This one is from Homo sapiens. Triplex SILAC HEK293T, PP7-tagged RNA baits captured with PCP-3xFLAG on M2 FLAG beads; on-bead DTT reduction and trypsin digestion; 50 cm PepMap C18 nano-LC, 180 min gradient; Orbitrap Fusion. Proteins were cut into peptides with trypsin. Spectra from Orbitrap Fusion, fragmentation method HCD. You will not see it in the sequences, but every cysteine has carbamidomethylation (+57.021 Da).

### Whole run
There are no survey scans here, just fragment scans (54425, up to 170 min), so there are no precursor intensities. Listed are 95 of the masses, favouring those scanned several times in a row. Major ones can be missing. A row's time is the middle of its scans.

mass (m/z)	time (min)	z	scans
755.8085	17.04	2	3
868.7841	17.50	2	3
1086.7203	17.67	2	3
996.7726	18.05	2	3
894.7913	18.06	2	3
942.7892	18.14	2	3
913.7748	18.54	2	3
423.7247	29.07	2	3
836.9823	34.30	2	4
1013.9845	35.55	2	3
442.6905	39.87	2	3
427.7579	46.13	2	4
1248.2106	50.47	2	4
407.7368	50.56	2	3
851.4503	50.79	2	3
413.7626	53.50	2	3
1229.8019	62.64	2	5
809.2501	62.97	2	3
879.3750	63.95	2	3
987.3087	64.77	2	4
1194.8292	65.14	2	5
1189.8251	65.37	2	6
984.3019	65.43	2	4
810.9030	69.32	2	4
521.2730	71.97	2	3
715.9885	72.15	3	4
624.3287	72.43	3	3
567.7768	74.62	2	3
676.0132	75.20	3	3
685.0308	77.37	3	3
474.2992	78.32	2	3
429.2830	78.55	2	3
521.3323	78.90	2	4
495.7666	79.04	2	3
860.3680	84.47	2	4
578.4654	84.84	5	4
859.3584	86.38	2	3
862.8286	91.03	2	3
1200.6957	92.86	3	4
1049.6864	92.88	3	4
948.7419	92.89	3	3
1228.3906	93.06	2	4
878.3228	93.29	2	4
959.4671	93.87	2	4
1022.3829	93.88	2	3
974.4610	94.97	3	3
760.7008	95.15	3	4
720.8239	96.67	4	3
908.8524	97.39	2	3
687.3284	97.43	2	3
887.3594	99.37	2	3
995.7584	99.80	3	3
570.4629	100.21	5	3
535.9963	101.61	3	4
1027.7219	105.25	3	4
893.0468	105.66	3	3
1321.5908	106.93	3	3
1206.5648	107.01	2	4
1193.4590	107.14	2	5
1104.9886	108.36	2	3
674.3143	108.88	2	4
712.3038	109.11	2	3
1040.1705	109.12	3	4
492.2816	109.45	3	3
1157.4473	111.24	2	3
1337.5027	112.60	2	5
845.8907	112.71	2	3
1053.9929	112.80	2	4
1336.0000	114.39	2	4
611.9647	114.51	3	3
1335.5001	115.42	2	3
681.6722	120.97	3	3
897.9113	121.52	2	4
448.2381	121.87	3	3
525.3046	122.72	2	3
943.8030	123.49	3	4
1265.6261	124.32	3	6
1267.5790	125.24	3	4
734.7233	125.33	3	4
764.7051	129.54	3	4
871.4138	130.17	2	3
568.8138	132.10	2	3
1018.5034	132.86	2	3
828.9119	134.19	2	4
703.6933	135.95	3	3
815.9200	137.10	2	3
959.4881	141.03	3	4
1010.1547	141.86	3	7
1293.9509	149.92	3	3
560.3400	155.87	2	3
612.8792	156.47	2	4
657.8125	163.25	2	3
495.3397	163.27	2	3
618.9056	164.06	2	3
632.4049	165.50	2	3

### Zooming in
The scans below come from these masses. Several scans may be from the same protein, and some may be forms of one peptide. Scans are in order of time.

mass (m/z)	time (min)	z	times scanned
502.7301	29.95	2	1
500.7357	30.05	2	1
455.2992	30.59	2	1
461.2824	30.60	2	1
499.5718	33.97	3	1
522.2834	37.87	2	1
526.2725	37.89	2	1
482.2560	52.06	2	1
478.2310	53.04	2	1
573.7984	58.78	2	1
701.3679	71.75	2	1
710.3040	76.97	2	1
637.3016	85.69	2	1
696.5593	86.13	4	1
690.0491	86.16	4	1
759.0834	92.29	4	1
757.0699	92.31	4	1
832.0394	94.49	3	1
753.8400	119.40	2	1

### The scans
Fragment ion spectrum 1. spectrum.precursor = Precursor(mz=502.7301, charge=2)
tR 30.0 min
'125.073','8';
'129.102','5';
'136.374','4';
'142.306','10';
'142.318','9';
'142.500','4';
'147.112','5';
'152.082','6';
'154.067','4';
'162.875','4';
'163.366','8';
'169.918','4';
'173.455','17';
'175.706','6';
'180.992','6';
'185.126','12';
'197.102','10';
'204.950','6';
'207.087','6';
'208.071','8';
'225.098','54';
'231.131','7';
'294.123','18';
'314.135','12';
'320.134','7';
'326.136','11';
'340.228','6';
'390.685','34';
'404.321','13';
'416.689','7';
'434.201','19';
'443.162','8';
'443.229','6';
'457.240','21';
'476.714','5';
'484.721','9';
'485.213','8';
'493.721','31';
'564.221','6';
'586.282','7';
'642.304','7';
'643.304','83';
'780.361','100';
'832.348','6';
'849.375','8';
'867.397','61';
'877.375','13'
Sequence: HSHGETGNR(+10) - high, 99%
Assigned peaks: y1 +R(+10) (185.126), y4 +TGN (457.240), y5 +E (586.282), y6 +G (643.304), y7 +H (780.361), y7++ (390.685), y8 +S (867.397), y8++ (434.201), b2 +HS (225.098), y8-H2O (849.375), b2-H2O (207.087), a2 (197.102), p-H2O++ (493.721)

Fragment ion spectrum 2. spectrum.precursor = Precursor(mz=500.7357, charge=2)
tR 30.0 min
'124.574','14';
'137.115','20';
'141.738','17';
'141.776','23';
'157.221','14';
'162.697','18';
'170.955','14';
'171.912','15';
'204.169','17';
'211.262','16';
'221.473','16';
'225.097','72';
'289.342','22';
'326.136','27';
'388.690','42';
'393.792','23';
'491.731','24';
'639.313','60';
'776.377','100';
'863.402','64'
Compared with scan 1, the neutral mass is about 3.99 Da lighter. The peaks in common include scan 1's b2. Shifted by that mass, divided by the ion's charge: that scan's y6 to 639.313, y7 to 776.377, y7++ to 388.690, y8 to 863.402.
Sequence: HSHGETGNR(+6) - medium, 75%
Assigned peaks: y6 (639.313), y7 +H (776.377), y7++ (388.690), y8 +S (863.402), b2 +HS (225.097), p-H2O++ (491.731)

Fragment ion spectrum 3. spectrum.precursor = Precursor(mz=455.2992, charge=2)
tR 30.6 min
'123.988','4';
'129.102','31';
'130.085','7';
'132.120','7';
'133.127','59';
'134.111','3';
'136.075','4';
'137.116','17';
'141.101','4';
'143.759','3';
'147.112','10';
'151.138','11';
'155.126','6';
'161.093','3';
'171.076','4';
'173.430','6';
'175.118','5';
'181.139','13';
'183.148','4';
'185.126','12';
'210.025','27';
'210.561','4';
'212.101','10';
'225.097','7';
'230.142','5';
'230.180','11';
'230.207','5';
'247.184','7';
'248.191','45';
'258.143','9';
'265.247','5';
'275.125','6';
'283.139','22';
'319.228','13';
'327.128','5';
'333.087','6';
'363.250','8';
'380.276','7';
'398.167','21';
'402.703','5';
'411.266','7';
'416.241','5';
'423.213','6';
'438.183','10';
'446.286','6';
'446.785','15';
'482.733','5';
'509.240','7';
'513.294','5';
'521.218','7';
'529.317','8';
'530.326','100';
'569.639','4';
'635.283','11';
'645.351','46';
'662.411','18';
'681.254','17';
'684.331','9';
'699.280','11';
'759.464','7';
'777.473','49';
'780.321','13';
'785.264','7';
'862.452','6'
Sequence: K(+4)K(+4)DPNAPK(+4) - high, 99%
Assigned peaks: y1 +K(+4) (151.138), y2 +P (248.191), y3 +A (319.228), y5 +PN (530.326), y6 +D (645.351), y7 +K(+4) (777.473), b2 +K(+4)K(+4) (265.247), b3 +D (380.276), b6 +PNA (662.411), b7 +P (759.464), y1-H2O (133.127), y1-NH3 (134.111), y2-H2O (230.180), y4-NH3 (416.241), y5-NH3 (513.294), b3-NH3 (363.250), p-NH3++ (446.785), int PN (212.101), int PNA (283.139), int DPN (327.128), int DPNA (398.167)

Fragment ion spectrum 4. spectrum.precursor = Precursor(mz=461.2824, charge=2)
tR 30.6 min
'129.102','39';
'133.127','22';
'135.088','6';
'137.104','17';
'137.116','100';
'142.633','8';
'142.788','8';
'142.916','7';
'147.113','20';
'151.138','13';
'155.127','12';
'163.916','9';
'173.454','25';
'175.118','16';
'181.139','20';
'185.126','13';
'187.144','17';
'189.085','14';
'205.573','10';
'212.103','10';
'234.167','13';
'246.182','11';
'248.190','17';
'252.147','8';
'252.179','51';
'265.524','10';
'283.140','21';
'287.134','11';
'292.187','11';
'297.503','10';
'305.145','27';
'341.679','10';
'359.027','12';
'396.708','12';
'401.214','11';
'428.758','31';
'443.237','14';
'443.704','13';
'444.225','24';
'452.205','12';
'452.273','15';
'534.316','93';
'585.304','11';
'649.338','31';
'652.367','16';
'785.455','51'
Sequence: K(+8)K(+8)DPNAPK(+8) - high, 99%
Assigned peaks: y1 +K(+8) (155.127), y2 +P (252.179), y5 +PNA (534.316), y6 +D (649.338), y7 +K(+8) (785.455), y1-H2O (137.116), y2-H2O (234.167), b6-H2O (652.367), p-H2O++ (452.273), int PNA (283.140)

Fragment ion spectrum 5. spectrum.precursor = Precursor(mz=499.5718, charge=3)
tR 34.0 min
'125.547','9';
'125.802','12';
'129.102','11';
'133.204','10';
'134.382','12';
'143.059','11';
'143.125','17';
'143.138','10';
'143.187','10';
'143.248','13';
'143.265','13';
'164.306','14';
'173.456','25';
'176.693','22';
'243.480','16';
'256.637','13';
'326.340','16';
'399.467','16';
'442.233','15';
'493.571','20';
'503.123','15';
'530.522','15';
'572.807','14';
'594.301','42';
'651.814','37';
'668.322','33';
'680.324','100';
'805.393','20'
Sequence: HGDGYR(+6)HPESSSR(+6) - high, 99%
Assigned peaks: y4 (442.233), y6 +PE (668.322), y7 +H (805.393), y10++ +GYR(+6) (594.301), y11++ +D (651.814), y12++ +G (680.324), p-H2O+++ (493.571)

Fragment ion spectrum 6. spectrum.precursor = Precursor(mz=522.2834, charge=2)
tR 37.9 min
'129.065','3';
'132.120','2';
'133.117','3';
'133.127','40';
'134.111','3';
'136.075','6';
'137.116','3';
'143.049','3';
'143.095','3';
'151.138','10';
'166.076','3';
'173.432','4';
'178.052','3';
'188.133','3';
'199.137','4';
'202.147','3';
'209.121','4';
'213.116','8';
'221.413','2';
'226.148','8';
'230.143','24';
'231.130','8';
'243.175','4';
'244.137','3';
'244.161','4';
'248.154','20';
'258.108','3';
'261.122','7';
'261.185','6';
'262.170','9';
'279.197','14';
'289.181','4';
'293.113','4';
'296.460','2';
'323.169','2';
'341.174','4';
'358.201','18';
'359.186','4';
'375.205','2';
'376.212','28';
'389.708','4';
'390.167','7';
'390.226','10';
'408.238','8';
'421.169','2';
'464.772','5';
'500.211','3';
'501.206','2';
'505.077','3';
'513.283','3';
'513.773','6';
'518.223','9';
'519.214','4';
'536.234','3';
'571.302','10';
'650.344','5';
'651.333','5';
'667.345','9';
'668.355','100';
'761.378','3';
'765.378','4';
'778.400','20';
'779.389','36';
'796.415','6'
Sequence: DK(+4)QPYEQK(+4) - high, 99%
Assigned peaks: y1 +K(+4) (151.138), y2 +Q (279.197), y3 +E (408.238), y4 +Y (571.302), y5 +P (668.355), y6 +Q (796.415), y7++ +K(+4) (464.772), b2 +DK(+4) (248.154), b3 +Q (376.212), b6 +PYE (765.378), y1-H2O (133.127), y1-NH3 (134.111), y2-H2O (261.185), y2-NH3 (262.170), y3-H2O (390.226), y5-H2O (650.344), y5-NH3 (651.333), y6-H2O (778.400), y6-NH3 (779.389), y6-H2O++ (389.708), b2-H2O (230.143), b2-NH3 (231.130), b3-H2O (358.201), b3-NH3 (359.186), p-H2O++ (513.283), p-NH3++ (513.773), int EQ (258.108), int PY (261.122), int YE (293.113), int PYE (390.167), int YEQ (421.169), int QPYE (518.223), immonium Y (136.075)

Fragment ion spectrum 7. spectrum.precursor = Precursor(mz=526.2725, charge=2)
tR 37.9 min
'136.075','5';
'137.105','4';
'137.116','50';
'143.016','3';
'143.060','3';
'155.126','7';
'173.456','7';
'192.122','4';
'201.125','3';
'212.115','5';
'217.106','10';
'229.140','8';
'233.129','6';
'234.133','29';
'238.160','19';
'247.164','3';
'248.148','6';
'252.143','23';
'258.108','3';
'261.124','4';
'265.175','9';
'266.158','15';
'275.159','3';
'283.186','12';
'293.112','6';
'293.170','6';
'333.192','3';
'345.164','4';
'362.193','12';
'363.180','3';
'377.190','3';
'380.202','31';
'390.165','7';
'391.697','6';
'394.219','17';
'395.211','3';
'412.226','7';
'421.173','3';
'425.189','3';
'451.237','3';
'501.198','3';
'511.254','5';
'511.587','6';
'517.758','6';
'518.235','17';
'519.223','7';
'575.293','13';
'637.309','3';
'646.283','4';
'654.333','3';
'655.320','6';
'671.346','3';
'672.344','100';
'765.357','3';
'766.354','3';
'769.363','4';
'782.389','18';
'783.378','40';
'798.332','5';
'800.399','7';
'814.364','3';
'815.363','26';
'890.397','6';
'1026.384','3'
Sequence: DK(+8)QPYEQK(+8) - high, 99%
Assigned peaks: y1 +K(+8) (155.126), y2 +Q (283.186), y3 +E (412.226), y4 +Y (575.293), y5 +P (672.344), y6 +Q (800.399), b2 +DK(+8) (252.143), b3 +Q (380.202), b6 +PYE (769.363), y1-H2O (137.116), y2-H2O (265.175), y2-NH3 (266.158), y3-H2O (394.219), y5-H2O (654.333), y5-NH3 (655.320), y6-H2O (782.389), y6-NH3 (783.378), y6-H2O++ (391.697), b2-H2O (234.133), b3-H2O (362.193), b3-NH3 (363.180), p-NH3++ (517.758), int PY-CO (233.129), int EQ (258.108), int PY (261.124), int YE (293.112), int PYE (390.165), int YEQ (421.173), immonium Y (136.075)

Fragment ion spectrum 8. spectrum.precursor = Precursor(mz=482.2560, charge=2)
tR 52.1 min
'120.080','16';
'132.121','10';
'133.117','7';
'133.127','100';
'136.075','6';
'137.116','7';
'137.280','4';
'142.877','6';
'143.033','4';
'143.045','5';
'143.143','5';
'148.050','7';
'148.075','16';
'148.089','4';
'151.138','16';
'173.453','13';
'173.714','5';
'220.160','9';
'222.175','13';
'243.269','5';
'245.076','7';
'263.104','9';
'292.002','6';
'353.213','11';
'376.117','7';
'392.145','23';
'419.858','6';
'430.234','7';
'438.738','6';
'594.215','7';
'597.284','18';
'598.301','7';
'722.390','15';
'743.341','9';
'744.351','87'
Sequence: SK(+4)FEDMAK(+4) - high, 99%
Assigned peaks: y1 +K(+4) (151.138), y2 +A (222.175), y3 +M (353.213), y5 +ED (597.284), y6 +F (744.351), y7++ +K(+4) (438.738), b2 +SK(+4) (220.160), y1-H2O (133.127), int EDM (376.117), int FED (392.145), immonium F (120.080)

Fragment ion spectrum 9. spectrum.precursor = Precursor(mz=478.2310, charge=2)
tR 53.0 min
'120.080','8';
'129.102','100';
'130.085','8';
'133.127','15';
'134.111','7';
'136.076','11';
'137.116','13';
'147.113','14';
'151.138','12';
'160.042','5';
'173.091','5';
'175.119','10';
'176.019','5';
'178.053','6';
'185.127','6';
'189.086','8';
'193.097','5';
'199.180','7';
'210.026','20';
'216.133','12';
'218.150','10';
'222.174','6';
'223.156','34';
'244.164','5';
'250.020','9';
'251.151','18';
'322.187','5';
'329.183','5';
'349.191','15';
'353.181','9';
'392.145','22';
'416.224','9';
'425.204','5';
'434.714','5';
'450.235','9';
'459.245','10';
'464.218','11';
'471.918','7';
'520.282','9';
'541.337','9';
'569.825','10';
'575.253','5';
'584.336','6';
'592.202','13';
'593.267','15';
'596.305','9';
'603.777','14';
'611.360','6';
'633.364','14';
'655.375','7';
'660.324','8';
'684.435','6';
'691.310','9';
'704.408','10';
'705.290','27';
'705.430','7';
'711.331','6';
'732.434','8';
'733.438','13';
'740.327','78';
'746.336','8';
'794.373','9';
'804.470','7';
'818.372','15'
Sequence: SKFEDMAK - high, 98%
Assigned peaks: y1 +K (147.113), y2 +A (218.150), y3 +M (349.191), y4 +D (464.218), y5 +E (593.267), y6 +F (740.327), y7++ +K (434.714), b2 +SK (216.133), y1-H2O (129.102), y1-NH3 (130.085), y5-H2O (575.253), int FED (392.145), immonium F (120.080)

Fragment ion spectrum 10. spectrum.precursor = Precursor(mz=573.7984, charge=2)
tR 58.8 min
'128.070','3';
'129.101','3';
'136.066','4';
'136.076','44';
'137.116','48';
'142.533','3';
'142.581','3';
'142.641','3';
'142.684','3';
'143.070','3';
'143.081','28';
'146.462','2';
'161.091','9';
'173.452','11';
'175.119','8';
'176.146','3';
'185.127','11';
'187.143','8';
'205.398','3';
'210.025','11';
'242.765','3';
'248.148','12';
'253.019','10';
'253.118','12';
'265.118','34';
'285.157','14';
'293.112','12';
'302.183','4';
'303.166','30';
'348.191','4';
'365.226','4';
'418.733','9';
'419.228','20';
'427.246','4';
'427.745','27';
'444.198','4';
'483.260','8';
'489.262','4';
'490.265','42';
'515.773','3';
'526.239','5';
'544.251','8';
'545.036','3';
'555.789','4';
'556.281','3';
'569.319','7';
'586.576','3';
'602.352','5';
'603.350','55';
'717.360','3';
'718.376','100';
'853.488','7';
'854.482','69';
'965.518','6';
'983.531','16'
Sequence: YEK(+8)DIAAYR(+10) - high, 99%
Assigned peaks: y1 +R(+10) (185.127), y2 +Y (348.191), y3 +A (419.228), y4 +A (490.265), y5 +I (603.350), y6 +D (718.376), y7 +K(+8) (854.482), y7++ (427.745), y8 +E (983.531), b2 +YE (293.112), b4 +K(+8)D (544.251), y8-H2O (965.518), y8-H2O++ (483.260), b4-H2O (526.239), a2 (265.118), int AA (143.081), int K(+8)DI (365.226), immonium Y (136.076)

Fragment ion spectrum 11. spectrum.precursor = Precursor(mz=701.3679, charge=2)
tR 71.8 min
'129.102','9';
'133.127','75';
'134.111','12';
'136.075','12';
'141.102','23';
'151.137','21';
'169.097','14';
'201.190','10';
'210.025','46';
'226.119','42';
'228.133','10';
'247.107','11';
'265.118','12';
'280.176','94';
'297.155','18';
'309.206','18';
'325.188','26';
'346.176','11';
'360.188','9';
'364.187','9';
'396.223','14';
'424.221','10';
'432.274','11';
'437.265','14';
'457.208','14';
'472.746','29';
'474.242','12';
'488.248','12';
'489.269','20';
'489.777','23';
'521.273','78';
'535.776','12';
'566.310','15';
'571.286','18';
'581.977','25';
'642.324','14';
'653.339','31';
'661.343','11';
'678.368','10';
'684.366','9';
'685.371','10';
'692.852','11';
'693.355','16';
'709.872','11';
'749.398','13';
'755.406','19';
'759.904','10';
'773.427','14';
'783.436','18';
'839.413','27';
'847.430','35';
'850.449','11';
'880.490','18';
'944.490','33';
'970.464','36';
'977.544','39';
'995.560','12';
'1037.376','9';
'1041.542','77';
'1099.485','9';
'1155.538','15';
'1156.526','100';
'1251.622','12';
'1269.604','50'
Sequence: K(+4)LGEMWSEQSAK(+4) - high, 99%
Assigned peaks: y1 +K(+4) (151.137), y3 +SA (309.206), y4 +Q (437.265), y5 +E (566.310), y6 +S (653.339), y7 +W (839.413), y8 +M (970.464), y9 +E (1099.485), y10 +G (1156.526), y11 +L (1269.604), b4 (432.274), b6 +MW (749.398), b11 (1251.622), y1-H2O (133.127), y1-NH3 (134.111), b8-H2O++ (474.242), p-NH3++ (692.852), p-NH3++ iso1 (693.355)

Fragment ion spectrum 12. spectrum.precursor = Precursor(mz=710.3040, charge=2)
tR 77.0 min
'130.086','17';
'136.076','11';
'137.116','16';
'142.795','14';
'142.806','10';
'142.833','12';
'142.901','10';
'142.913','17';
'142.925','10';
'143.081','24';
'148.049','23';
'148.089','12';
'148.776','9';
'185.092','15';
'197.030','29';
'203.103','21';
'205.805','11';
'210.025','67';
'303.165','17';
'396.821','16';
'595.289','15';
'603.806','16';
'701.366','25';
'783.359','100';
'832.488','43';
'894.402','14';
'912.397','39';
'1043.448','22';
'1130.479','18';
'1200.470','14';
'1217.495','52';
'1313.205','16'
Sequence: TTSSMEPNEMMR(+6) - fairly high, 90%
Assigned peaks: y6 (783.359), y7 +E (912.397), y8 +M (1043.448), y9 +S (1130.479), y10 +S (1217.495), b2 +TT (203.103), y7-H2O (894.402), y10-NH3 (1200.470), b2-H2O (185.092)

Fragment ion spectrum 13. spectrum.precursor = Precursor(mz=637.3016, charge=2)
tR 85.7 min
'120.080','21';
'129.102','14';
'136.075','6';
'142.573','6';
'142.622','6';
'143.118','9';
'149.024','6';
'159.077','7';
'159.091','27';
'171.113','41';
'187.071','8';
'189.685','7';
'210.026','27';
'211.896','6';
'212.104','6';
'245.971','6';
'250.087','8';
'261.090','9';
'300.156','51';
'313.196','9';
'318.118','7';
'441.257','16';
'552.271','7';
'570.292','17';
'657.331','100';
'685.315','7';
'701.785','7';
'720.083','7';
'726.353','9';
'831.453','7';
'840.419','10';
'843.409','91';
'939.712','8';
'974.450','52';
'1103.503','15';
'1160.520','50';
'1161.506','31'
Sequence: LGEMWSEQSAK(+8) - high, 99%
Assigned peaks: y3 +SAK(+8) (313.196), y4 +Q (441.257), y5 +E (570.292), y6 +S (657.331), y7 +W (843.409), y8 +M (974.450), y9 +E (1103.503), y10 +G (1160.520), b2 +LG (171.113), b3 +E (300.156), a2 (143.118), int SA (159.077), int GE (187.071), int EM (261.090), immonium W (159.091)

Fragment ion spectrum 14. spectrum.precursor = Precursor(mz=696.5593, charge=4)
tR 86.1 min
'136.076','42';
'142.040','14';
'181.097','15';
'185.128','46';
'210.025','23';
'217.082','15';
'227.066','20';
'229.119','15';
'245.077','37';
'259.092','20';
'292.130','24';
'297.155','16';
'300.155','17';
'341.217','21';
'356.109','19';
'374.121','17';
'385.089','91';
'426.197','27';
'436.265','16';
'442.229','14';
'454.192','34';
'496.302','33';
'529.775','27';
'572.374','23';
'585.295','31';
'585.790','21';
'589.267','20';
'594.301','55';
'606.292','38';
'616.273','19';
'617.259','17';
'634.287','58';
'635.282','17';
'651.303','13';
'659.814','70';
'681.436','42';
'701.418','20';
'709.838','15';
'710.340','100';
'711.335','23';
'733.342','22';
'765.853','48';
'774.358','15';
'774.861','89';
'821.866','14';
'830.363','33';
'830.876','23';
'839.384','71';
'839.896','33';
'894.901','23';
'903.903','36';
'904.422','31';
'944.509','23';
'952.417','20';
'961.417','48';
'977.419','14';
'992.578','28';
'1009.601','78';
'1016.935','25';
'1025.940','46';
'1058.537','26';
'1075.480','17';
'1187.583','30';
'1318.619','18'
Sequence: YQGDGIVEDEEETMENNEEK(+8)K(+8)DR(+10) - high, 99%
Assigned peaks: y1 +R(+10) (185.128), y2 +D (300.155), y3 +K(+8) (436.265), y4 +K(+8) (572.374), y5 +E (701.418), y7 +NE (944.509), y8 +N (1058.537), y8++ (529.775), y9 +E (1187.583), y9++ (594.301), y10 +M (1318.619), y10++ (659.814), y11++ +T (710.340), y12++ +E (774.861), y13++ +E (839.384), y14++ +E (903.903), y15++ +D (961.417), y16++ +E (1025.940), y17++ +V (1075.480), b2 +YQ (292.130), b6 (634.287), b7 +V (733.342), b9 +ED (977.419), y9-H2O++ (585.295), y9-NH3++ (585.790), y10-NH3++ (651.303), y12-H2O++ (765.853), y13-H2O++ (830.363), y13-NH3++ (830.876), y14-H2O++ (894.901), y15-H2O++ (952.417), y16-H2O++ (1016.935), b6-H2O (616.273), b6-NH3 (617.259), a6 (606.292), int ED-CO (217.082), int ED-H2O (227.066), int VE (229.119), int ED (245.077), int EE (259.092), int EDE-H2O (356.109), int EDE (374.121), immonium Y (136.076)

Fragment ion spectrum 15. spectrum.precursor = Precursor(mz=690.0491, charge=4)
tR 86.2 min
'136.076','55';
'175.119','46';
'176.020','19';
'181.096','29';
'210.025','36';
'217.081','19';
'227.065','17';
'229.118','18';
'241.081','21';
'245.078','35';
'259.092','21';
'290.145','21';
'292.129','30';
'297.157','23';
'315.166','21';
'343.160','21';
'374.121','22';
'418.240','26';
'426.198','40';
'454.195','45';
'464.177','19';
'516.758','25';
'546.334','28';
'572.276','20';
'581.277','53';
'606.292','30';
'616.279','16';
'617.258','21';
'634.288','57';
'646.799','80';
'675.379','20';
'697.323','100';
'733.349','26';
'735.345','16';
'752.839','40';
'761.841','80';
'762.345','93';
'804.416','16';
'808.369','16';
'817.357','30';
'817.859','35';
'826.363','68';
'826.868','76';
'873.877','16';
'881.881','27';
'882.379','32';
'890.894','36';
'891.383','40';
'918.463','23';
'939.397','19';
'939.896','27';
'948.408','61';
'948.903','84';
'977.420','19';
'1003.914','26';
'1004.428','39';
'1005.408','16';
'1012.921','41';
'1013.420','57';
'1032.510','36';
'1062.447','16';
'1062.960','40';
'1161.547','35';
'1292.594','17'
Relative to scan 14, this peptide measures about 26.04 Da lighter. Recurring here: that scan's b2, b6, b7 and b9. Shifted by that mass, divided by the ion's charge: scan 14's y4 to 546.334, y5 to 675.379, y7 to 918.463, y8 to 1032.510, y8++ to 516.758.
Sequence: YQGDGIVEDEEETMENNEEKKDR - high, 99%
Assigned peaks: y1 +R (175.119), y2 +D (290.145), y3 +K (418.240), y4 +K (546.334), y5 +E (675.379), y6 +E (804.416), y7 +N (918.463), y8 +N (1032.510), y8++ (516.758), y9 +E (1161.547), y9++ (581.277), y10 +M (1292.594), y10++ (646.799), y11++ +T (697.323), y12++ +E (761.841), y13++ +E (826.363), y14++ +E (890.894), y15++ +D (948.408), y16++ +E (1012.921), y17++ +V (1062.447), b2 +YQ (292.129), b4 +GD (464.177), b6 +GI (634.288), b7 +V (733.349), b9 +ED (977.420), y9-H2O++ (572.276), y12-H2O++ (752.839), y13-H2O++ (817.357), y13-NH3++ (817.859), y14-H2O++ (881.881), y14-NH3++ (882.379), y15-H2O++ (939.397), y15-NH3++ (939.896), y16-H2O++ (1003.914), b6-H2O (616.279), b6-NH3 (617.258), a6 (606.292), int ED-CO (217.081), int ED-H2O (227.065), int VE (229.118), int EE-H2O (241.081), int ED (245.078), int EE (259.092), int GDGI (343.160), int EDE (374.121), immonium Y (136.076), y12++ iso1 (762.345), y13++ iso1 (826.868), y15++ iso1 (948.903), y16++ iso1 (1013.420)

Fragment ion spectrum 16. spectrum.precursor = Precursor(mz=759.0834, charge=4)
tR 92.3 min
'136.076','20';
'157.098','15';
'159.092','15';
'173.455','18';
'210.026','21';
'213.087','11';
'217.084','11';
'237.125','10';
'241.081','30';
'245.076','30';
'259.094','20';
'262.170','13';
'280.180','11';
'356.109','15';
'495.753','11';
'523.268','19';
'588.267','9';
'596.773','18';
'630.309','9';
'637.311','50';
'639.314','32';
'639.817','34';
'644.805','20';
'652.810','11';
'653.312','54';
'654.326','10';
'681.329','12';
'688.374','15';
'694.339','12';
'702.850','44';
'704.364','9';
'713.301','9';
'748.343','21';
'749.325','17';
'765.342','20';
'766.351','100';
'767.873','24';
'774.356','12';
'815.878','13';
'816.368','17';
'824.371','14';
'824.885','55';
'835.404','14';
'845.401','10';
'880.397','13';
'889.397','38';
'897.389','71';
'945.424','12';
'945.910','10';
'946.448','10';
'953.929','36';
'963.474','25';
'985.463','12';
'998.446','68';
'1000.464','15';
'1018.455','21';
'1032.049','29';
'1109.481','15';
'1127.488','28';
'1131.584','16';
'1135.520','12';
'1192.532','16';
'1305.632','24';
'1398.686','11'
Sequence: WTHDK(+4)YQGDGIVEDEEETMENNEEK(+4) - high, 99%
Assigned peaks: y2 +EK(+4) (280.180), y4 +NE (523.268), y5 +N (637.311), y6 +E (766.351), y7 +M (897.389), y8 +T (998.446), y9 +E (1127.488), b6 (835.404), b7 +Q (963.474), b9 +GD (1135.520), b10 +G (1192.532), b10++ (596.773), b11 +I (1305.632), b11++ (653.312), b12++ +V (702.850), b14++ +ED (824.885), b15++ +E (889.397), b16++ +E (953.929), b17++ +E (1018.455), y2-H2O (262.170), y6-H2O (748.343), y6-NH3 (749.325), y9-H2O (1109.481), b5-H2O (654.326), b7-NH3 (946.448), b10-NH3++ (588.267), b11-NH3++ (644.805), b12-NH3++ (694.339), b14-H2O++ (815.878), b14-NH3++ (816.368), b15-H2O++ (880.397), b16-NH3++ (945.424), int ED-CO (217.084), int EE-H2O (241.081), int ED (245.076), int EE (259.094), immonium Y (136.076), immonium W (159.092)

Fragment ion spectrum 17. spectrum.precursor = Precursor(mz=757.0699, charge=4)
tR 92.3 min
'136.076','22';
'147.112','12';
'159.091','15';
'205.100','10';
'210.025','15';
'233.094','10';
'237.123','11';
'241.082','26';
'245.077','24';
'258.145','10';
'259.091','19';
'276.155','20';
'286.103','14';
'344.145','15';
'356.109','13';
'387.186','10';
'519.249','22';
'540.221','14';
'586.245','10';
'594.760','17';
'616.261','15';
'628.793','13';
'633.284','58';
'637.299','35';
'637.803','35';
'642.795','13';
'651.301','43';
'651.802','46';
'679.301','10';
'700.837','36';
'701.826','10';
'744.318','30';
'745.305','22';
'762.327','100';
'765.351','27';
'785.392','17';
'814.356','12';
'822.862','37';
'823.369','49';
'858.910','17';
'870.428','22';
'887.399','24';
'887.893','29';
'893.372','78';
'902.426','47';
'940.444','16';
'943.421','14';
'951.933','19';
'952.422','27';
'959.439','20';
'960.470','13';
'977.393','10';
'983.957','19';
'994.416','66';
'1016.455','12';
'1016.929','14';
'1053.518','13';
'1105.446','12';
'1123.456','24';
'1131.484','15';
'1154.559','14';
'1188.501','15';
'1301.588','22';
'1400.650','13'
Sequence: WTHDKYQGDGIVEDEEETMENNEEK - high, 99%
Assigned peaks: y1 +K (147.112), y2 +E (276.155), y4 +NE (519.249), y5 +N (633.284), y6 +E (762.327), y7 +M (893.372), y8 +T (994.416), y9 +E (1123.456), b4 (540.221), b7 +KYQ (959.439), b8 +G (1016.455), b9 +D (1131.484), b10 +G (1188.501), b10++ (594.760), b11 +I (1301.588), b11++ (651.301), b12 +V (1400.650), b12++ (700.837), b13++ +E (765.351), b14++ +D (822.862), b15++ +E (887.399), y2-H2O (258.145), y3-H2O (387.186), y5-NH3 (616.261), y6-H2O (744.318), y6-NH3 (745.305), y8-NH3 (977.393), y9-H2O (1105.446), b6-NH3 (814.356), b10-NH3++ (586.245), b11-NH3++ (642.795), int TM-CO (205.100), int TM (233.094), int EE-H2O (241.082), int ED (245.077), int EE (259.091), int VED (344.145), immonium Y (136.076), immonium W (159.091), b11++ iso1 (651.802), b14++ iso1 (823.369)

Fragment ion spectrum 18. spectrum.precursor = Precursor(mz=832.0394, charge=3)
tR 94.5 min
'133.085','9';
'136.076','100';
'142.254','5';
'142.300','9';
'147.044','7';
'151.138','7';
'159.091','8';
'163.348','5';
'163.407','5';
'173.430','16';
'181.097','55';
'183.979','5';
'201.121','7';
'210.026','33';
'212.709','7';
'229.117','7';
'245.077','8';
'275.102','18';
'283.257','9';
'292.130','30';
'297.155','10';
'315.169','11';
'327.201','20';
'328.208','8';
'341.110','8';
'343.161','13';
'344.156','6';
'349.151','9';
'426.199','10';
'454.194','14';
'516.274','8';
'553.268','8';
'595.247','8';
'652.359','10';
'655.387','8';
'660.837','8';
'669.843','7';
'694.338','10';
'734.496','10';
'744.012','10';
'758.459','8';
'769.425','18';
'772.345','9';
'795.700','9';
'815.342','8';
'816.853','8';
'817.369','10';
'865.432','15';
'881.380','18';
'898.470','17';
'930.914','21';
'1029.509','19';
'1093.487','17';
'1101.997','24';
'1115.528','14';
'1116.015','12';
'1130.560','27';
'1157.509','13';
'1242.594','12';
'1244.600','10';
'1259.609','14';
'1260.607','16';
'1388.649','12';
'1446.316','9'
Compared with scan 15, this peptide measures about 263.07 Da lighter. Recurring here: scan 15's b2. Moved by the same mass: scan 15's y4 to 283.257 (y2 here), y7 to 655.387 (y5 here), y8 to 769.425 (y6 here), y9 to 898.470 (y7 here), y10 to 1029.509 (y8 here).
Sequence: YQGDGIVEDEEETMENNEEK(+4)K(+4) - high, 99%
Assigned peaks: y1 +K(+4) (151.138), y2 +K(+4) (283.257), y5 +NEE (655.387), y6 +N (769.425), y7 +E (898.470), y8 +M (1029.509), y9 +T (1130.560), y10 +E (1259.609), y11 +E (1388.649), y13++ +DE (816.853), y14++ +E (881.380), y15++ +V (930.914), y19++ (1101.997), b2 +YQ (292.130), b3 +G (349.151), y19-NH3++ (1093.487), y20-NH3++ (1157.509), b2-NH3 (275.102), int VE-CO (201.121), int VE (229.117), int ED (245.077), int GDGI (343.161), immonium Y (136.076), y10 iso1 (1260.607)

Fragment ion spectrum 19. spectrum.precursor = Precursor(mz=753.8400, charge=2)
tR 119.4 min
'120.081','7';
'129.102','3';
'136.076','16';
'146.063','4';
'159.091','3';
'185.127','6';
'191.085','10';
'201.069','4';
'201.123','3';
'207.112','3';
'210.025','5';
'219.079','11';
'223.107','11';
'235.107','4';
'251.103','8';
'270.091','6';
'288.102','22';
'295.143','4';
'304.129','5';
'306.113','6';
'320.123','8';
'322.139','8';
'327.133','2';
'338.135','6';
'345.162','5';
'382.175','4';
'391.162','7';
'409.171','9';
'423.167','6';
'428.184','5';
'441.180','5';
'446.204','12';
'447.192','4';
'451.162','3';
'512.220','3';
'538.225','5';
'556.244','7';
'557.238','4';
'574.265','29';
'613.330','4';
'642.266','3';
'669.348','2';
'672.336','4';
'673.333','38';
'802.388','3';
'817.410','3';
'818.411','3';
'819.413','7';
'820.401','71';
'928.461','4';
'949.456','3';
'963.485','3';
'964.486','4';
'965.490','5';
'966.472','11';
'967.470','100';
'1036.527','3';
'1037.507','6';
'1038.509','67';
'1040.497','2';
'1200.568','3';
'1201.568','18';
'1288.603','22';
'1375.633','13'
Sequence: MSSYAFFVQTCR(+10) - high, 99%
Assigned peaks: y1 +R(+10) (185.127), y2 +C (345.162), y3 +T (446.204), y4 +Q (574.265), y5 +V (673.333), y6 +F (820.401), y7 +F (967.470), y8 +A (1038.509), y9 +Y (1201.568), y10 +S (1288.603), y11 +S (1375.633), b2 +MS (219.079), b3 +S (306.113), y4-NH3 (557.238), y6-H2O (802.388), y7-H2O (949.456), b2-H2O (201.069), b3-H2O (288.102), b4-H2O (451.162), a2 (191.085), int YA-CO (207.112), int SY-CO (223.107), int YA (235.107), int SY (251.103), int FF (295.143), int SYA-H2O (304.129), int SSY-H2O (320.123), int SYA (322.139), int SSY (338.135), int YAF (382.175), int SSYA (409.171), immonium F (120.081), immonium Y (136.076)

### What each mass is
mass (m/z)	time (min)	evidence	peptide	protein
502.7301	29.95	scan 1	HSHGETGNR(+10)	DDX42
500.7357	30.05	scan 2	HSHGETGNR(+6) (uncertain)	DDX42, if the peptide is right
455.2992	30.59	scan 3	K(+4)K(+4)DPNAPK(+4)	HMGB2 (or a close relative)
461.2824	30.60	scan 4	K(+8)K(+8)DPNAPK(+8)	HMGB2 (or a close relative)
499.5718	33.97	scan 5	HGDGYR(+6)HPESSSR(+6)	DDX42
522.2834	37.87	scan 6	DK(+4)QPYEQK(+4)	HMGB2
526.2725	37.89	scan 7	DK(+8)QPYEQK(+8)	HMGB2
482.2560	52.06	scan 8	SK(+4)FEDMAK(+4)	HMGB2
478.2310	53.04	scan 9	SKFEDMAK	HMGB2
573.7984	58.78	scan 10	YEK(+8)DIAAYR(+10)	HMGB2 (or a close relative)
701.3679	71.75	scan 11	K(+4)LGEMWSEQSAK(+4)	HMGB2
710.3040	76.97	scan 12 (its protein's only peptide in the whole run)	TTSSMEPNEMMR(+6)	MARK2 (rests on one peptide)
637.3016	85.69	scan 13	LGEMWSEQSAK(+8)	HMGB2
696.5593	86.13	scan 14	YQGDGIVEDEEETMENNEEK(+8)K(+8)DR(+10)	BCLAF1
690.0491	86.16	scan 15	YQGDGIVEDEEETMENNEEKKDR	BCLAF1
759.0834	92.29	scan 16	WTHDK(+4)YQGDGIVEDEEETMENNEEK(+4)	BCLAF1
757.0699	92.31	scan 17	WTHDKYQGDGIVEDEEETMENNEEK	BCLAF1
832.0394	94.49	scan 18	YQGDGIVEDEEETMENNEEK(+4)K(+4)	BCLAF1
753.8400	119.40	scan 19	MSSYAFFVQTCR(+10)	HMGB2 (or a close relative)

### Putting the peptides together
- Scans 1 and 5: 2 peptides of ATP-dependent RNA helicase DDX42 (DDX42, Q86XP3). These scans cover residues 819-827 and 840-852 of its 938 residues. Scan 2 may belong here too.
- Scans 3, 4, 6, 7, 8, 9, 10, 11, 13 and 19: 7 peptides of High mobility group protein B2 (HMGB2, P26583). These scans cover residues 13-24, 58-65, 89-96, 128-147 and 155-163 of its 209 residues. 3 of the peptides could also come from a close relative.
- Scans 14, 15, 16, 17 and 18: 3 peptides of Bcl-2-associated transcription factor 1 (BCLAF1, Q9NYF8). These scans cover residues 887-914 of its 920 residues.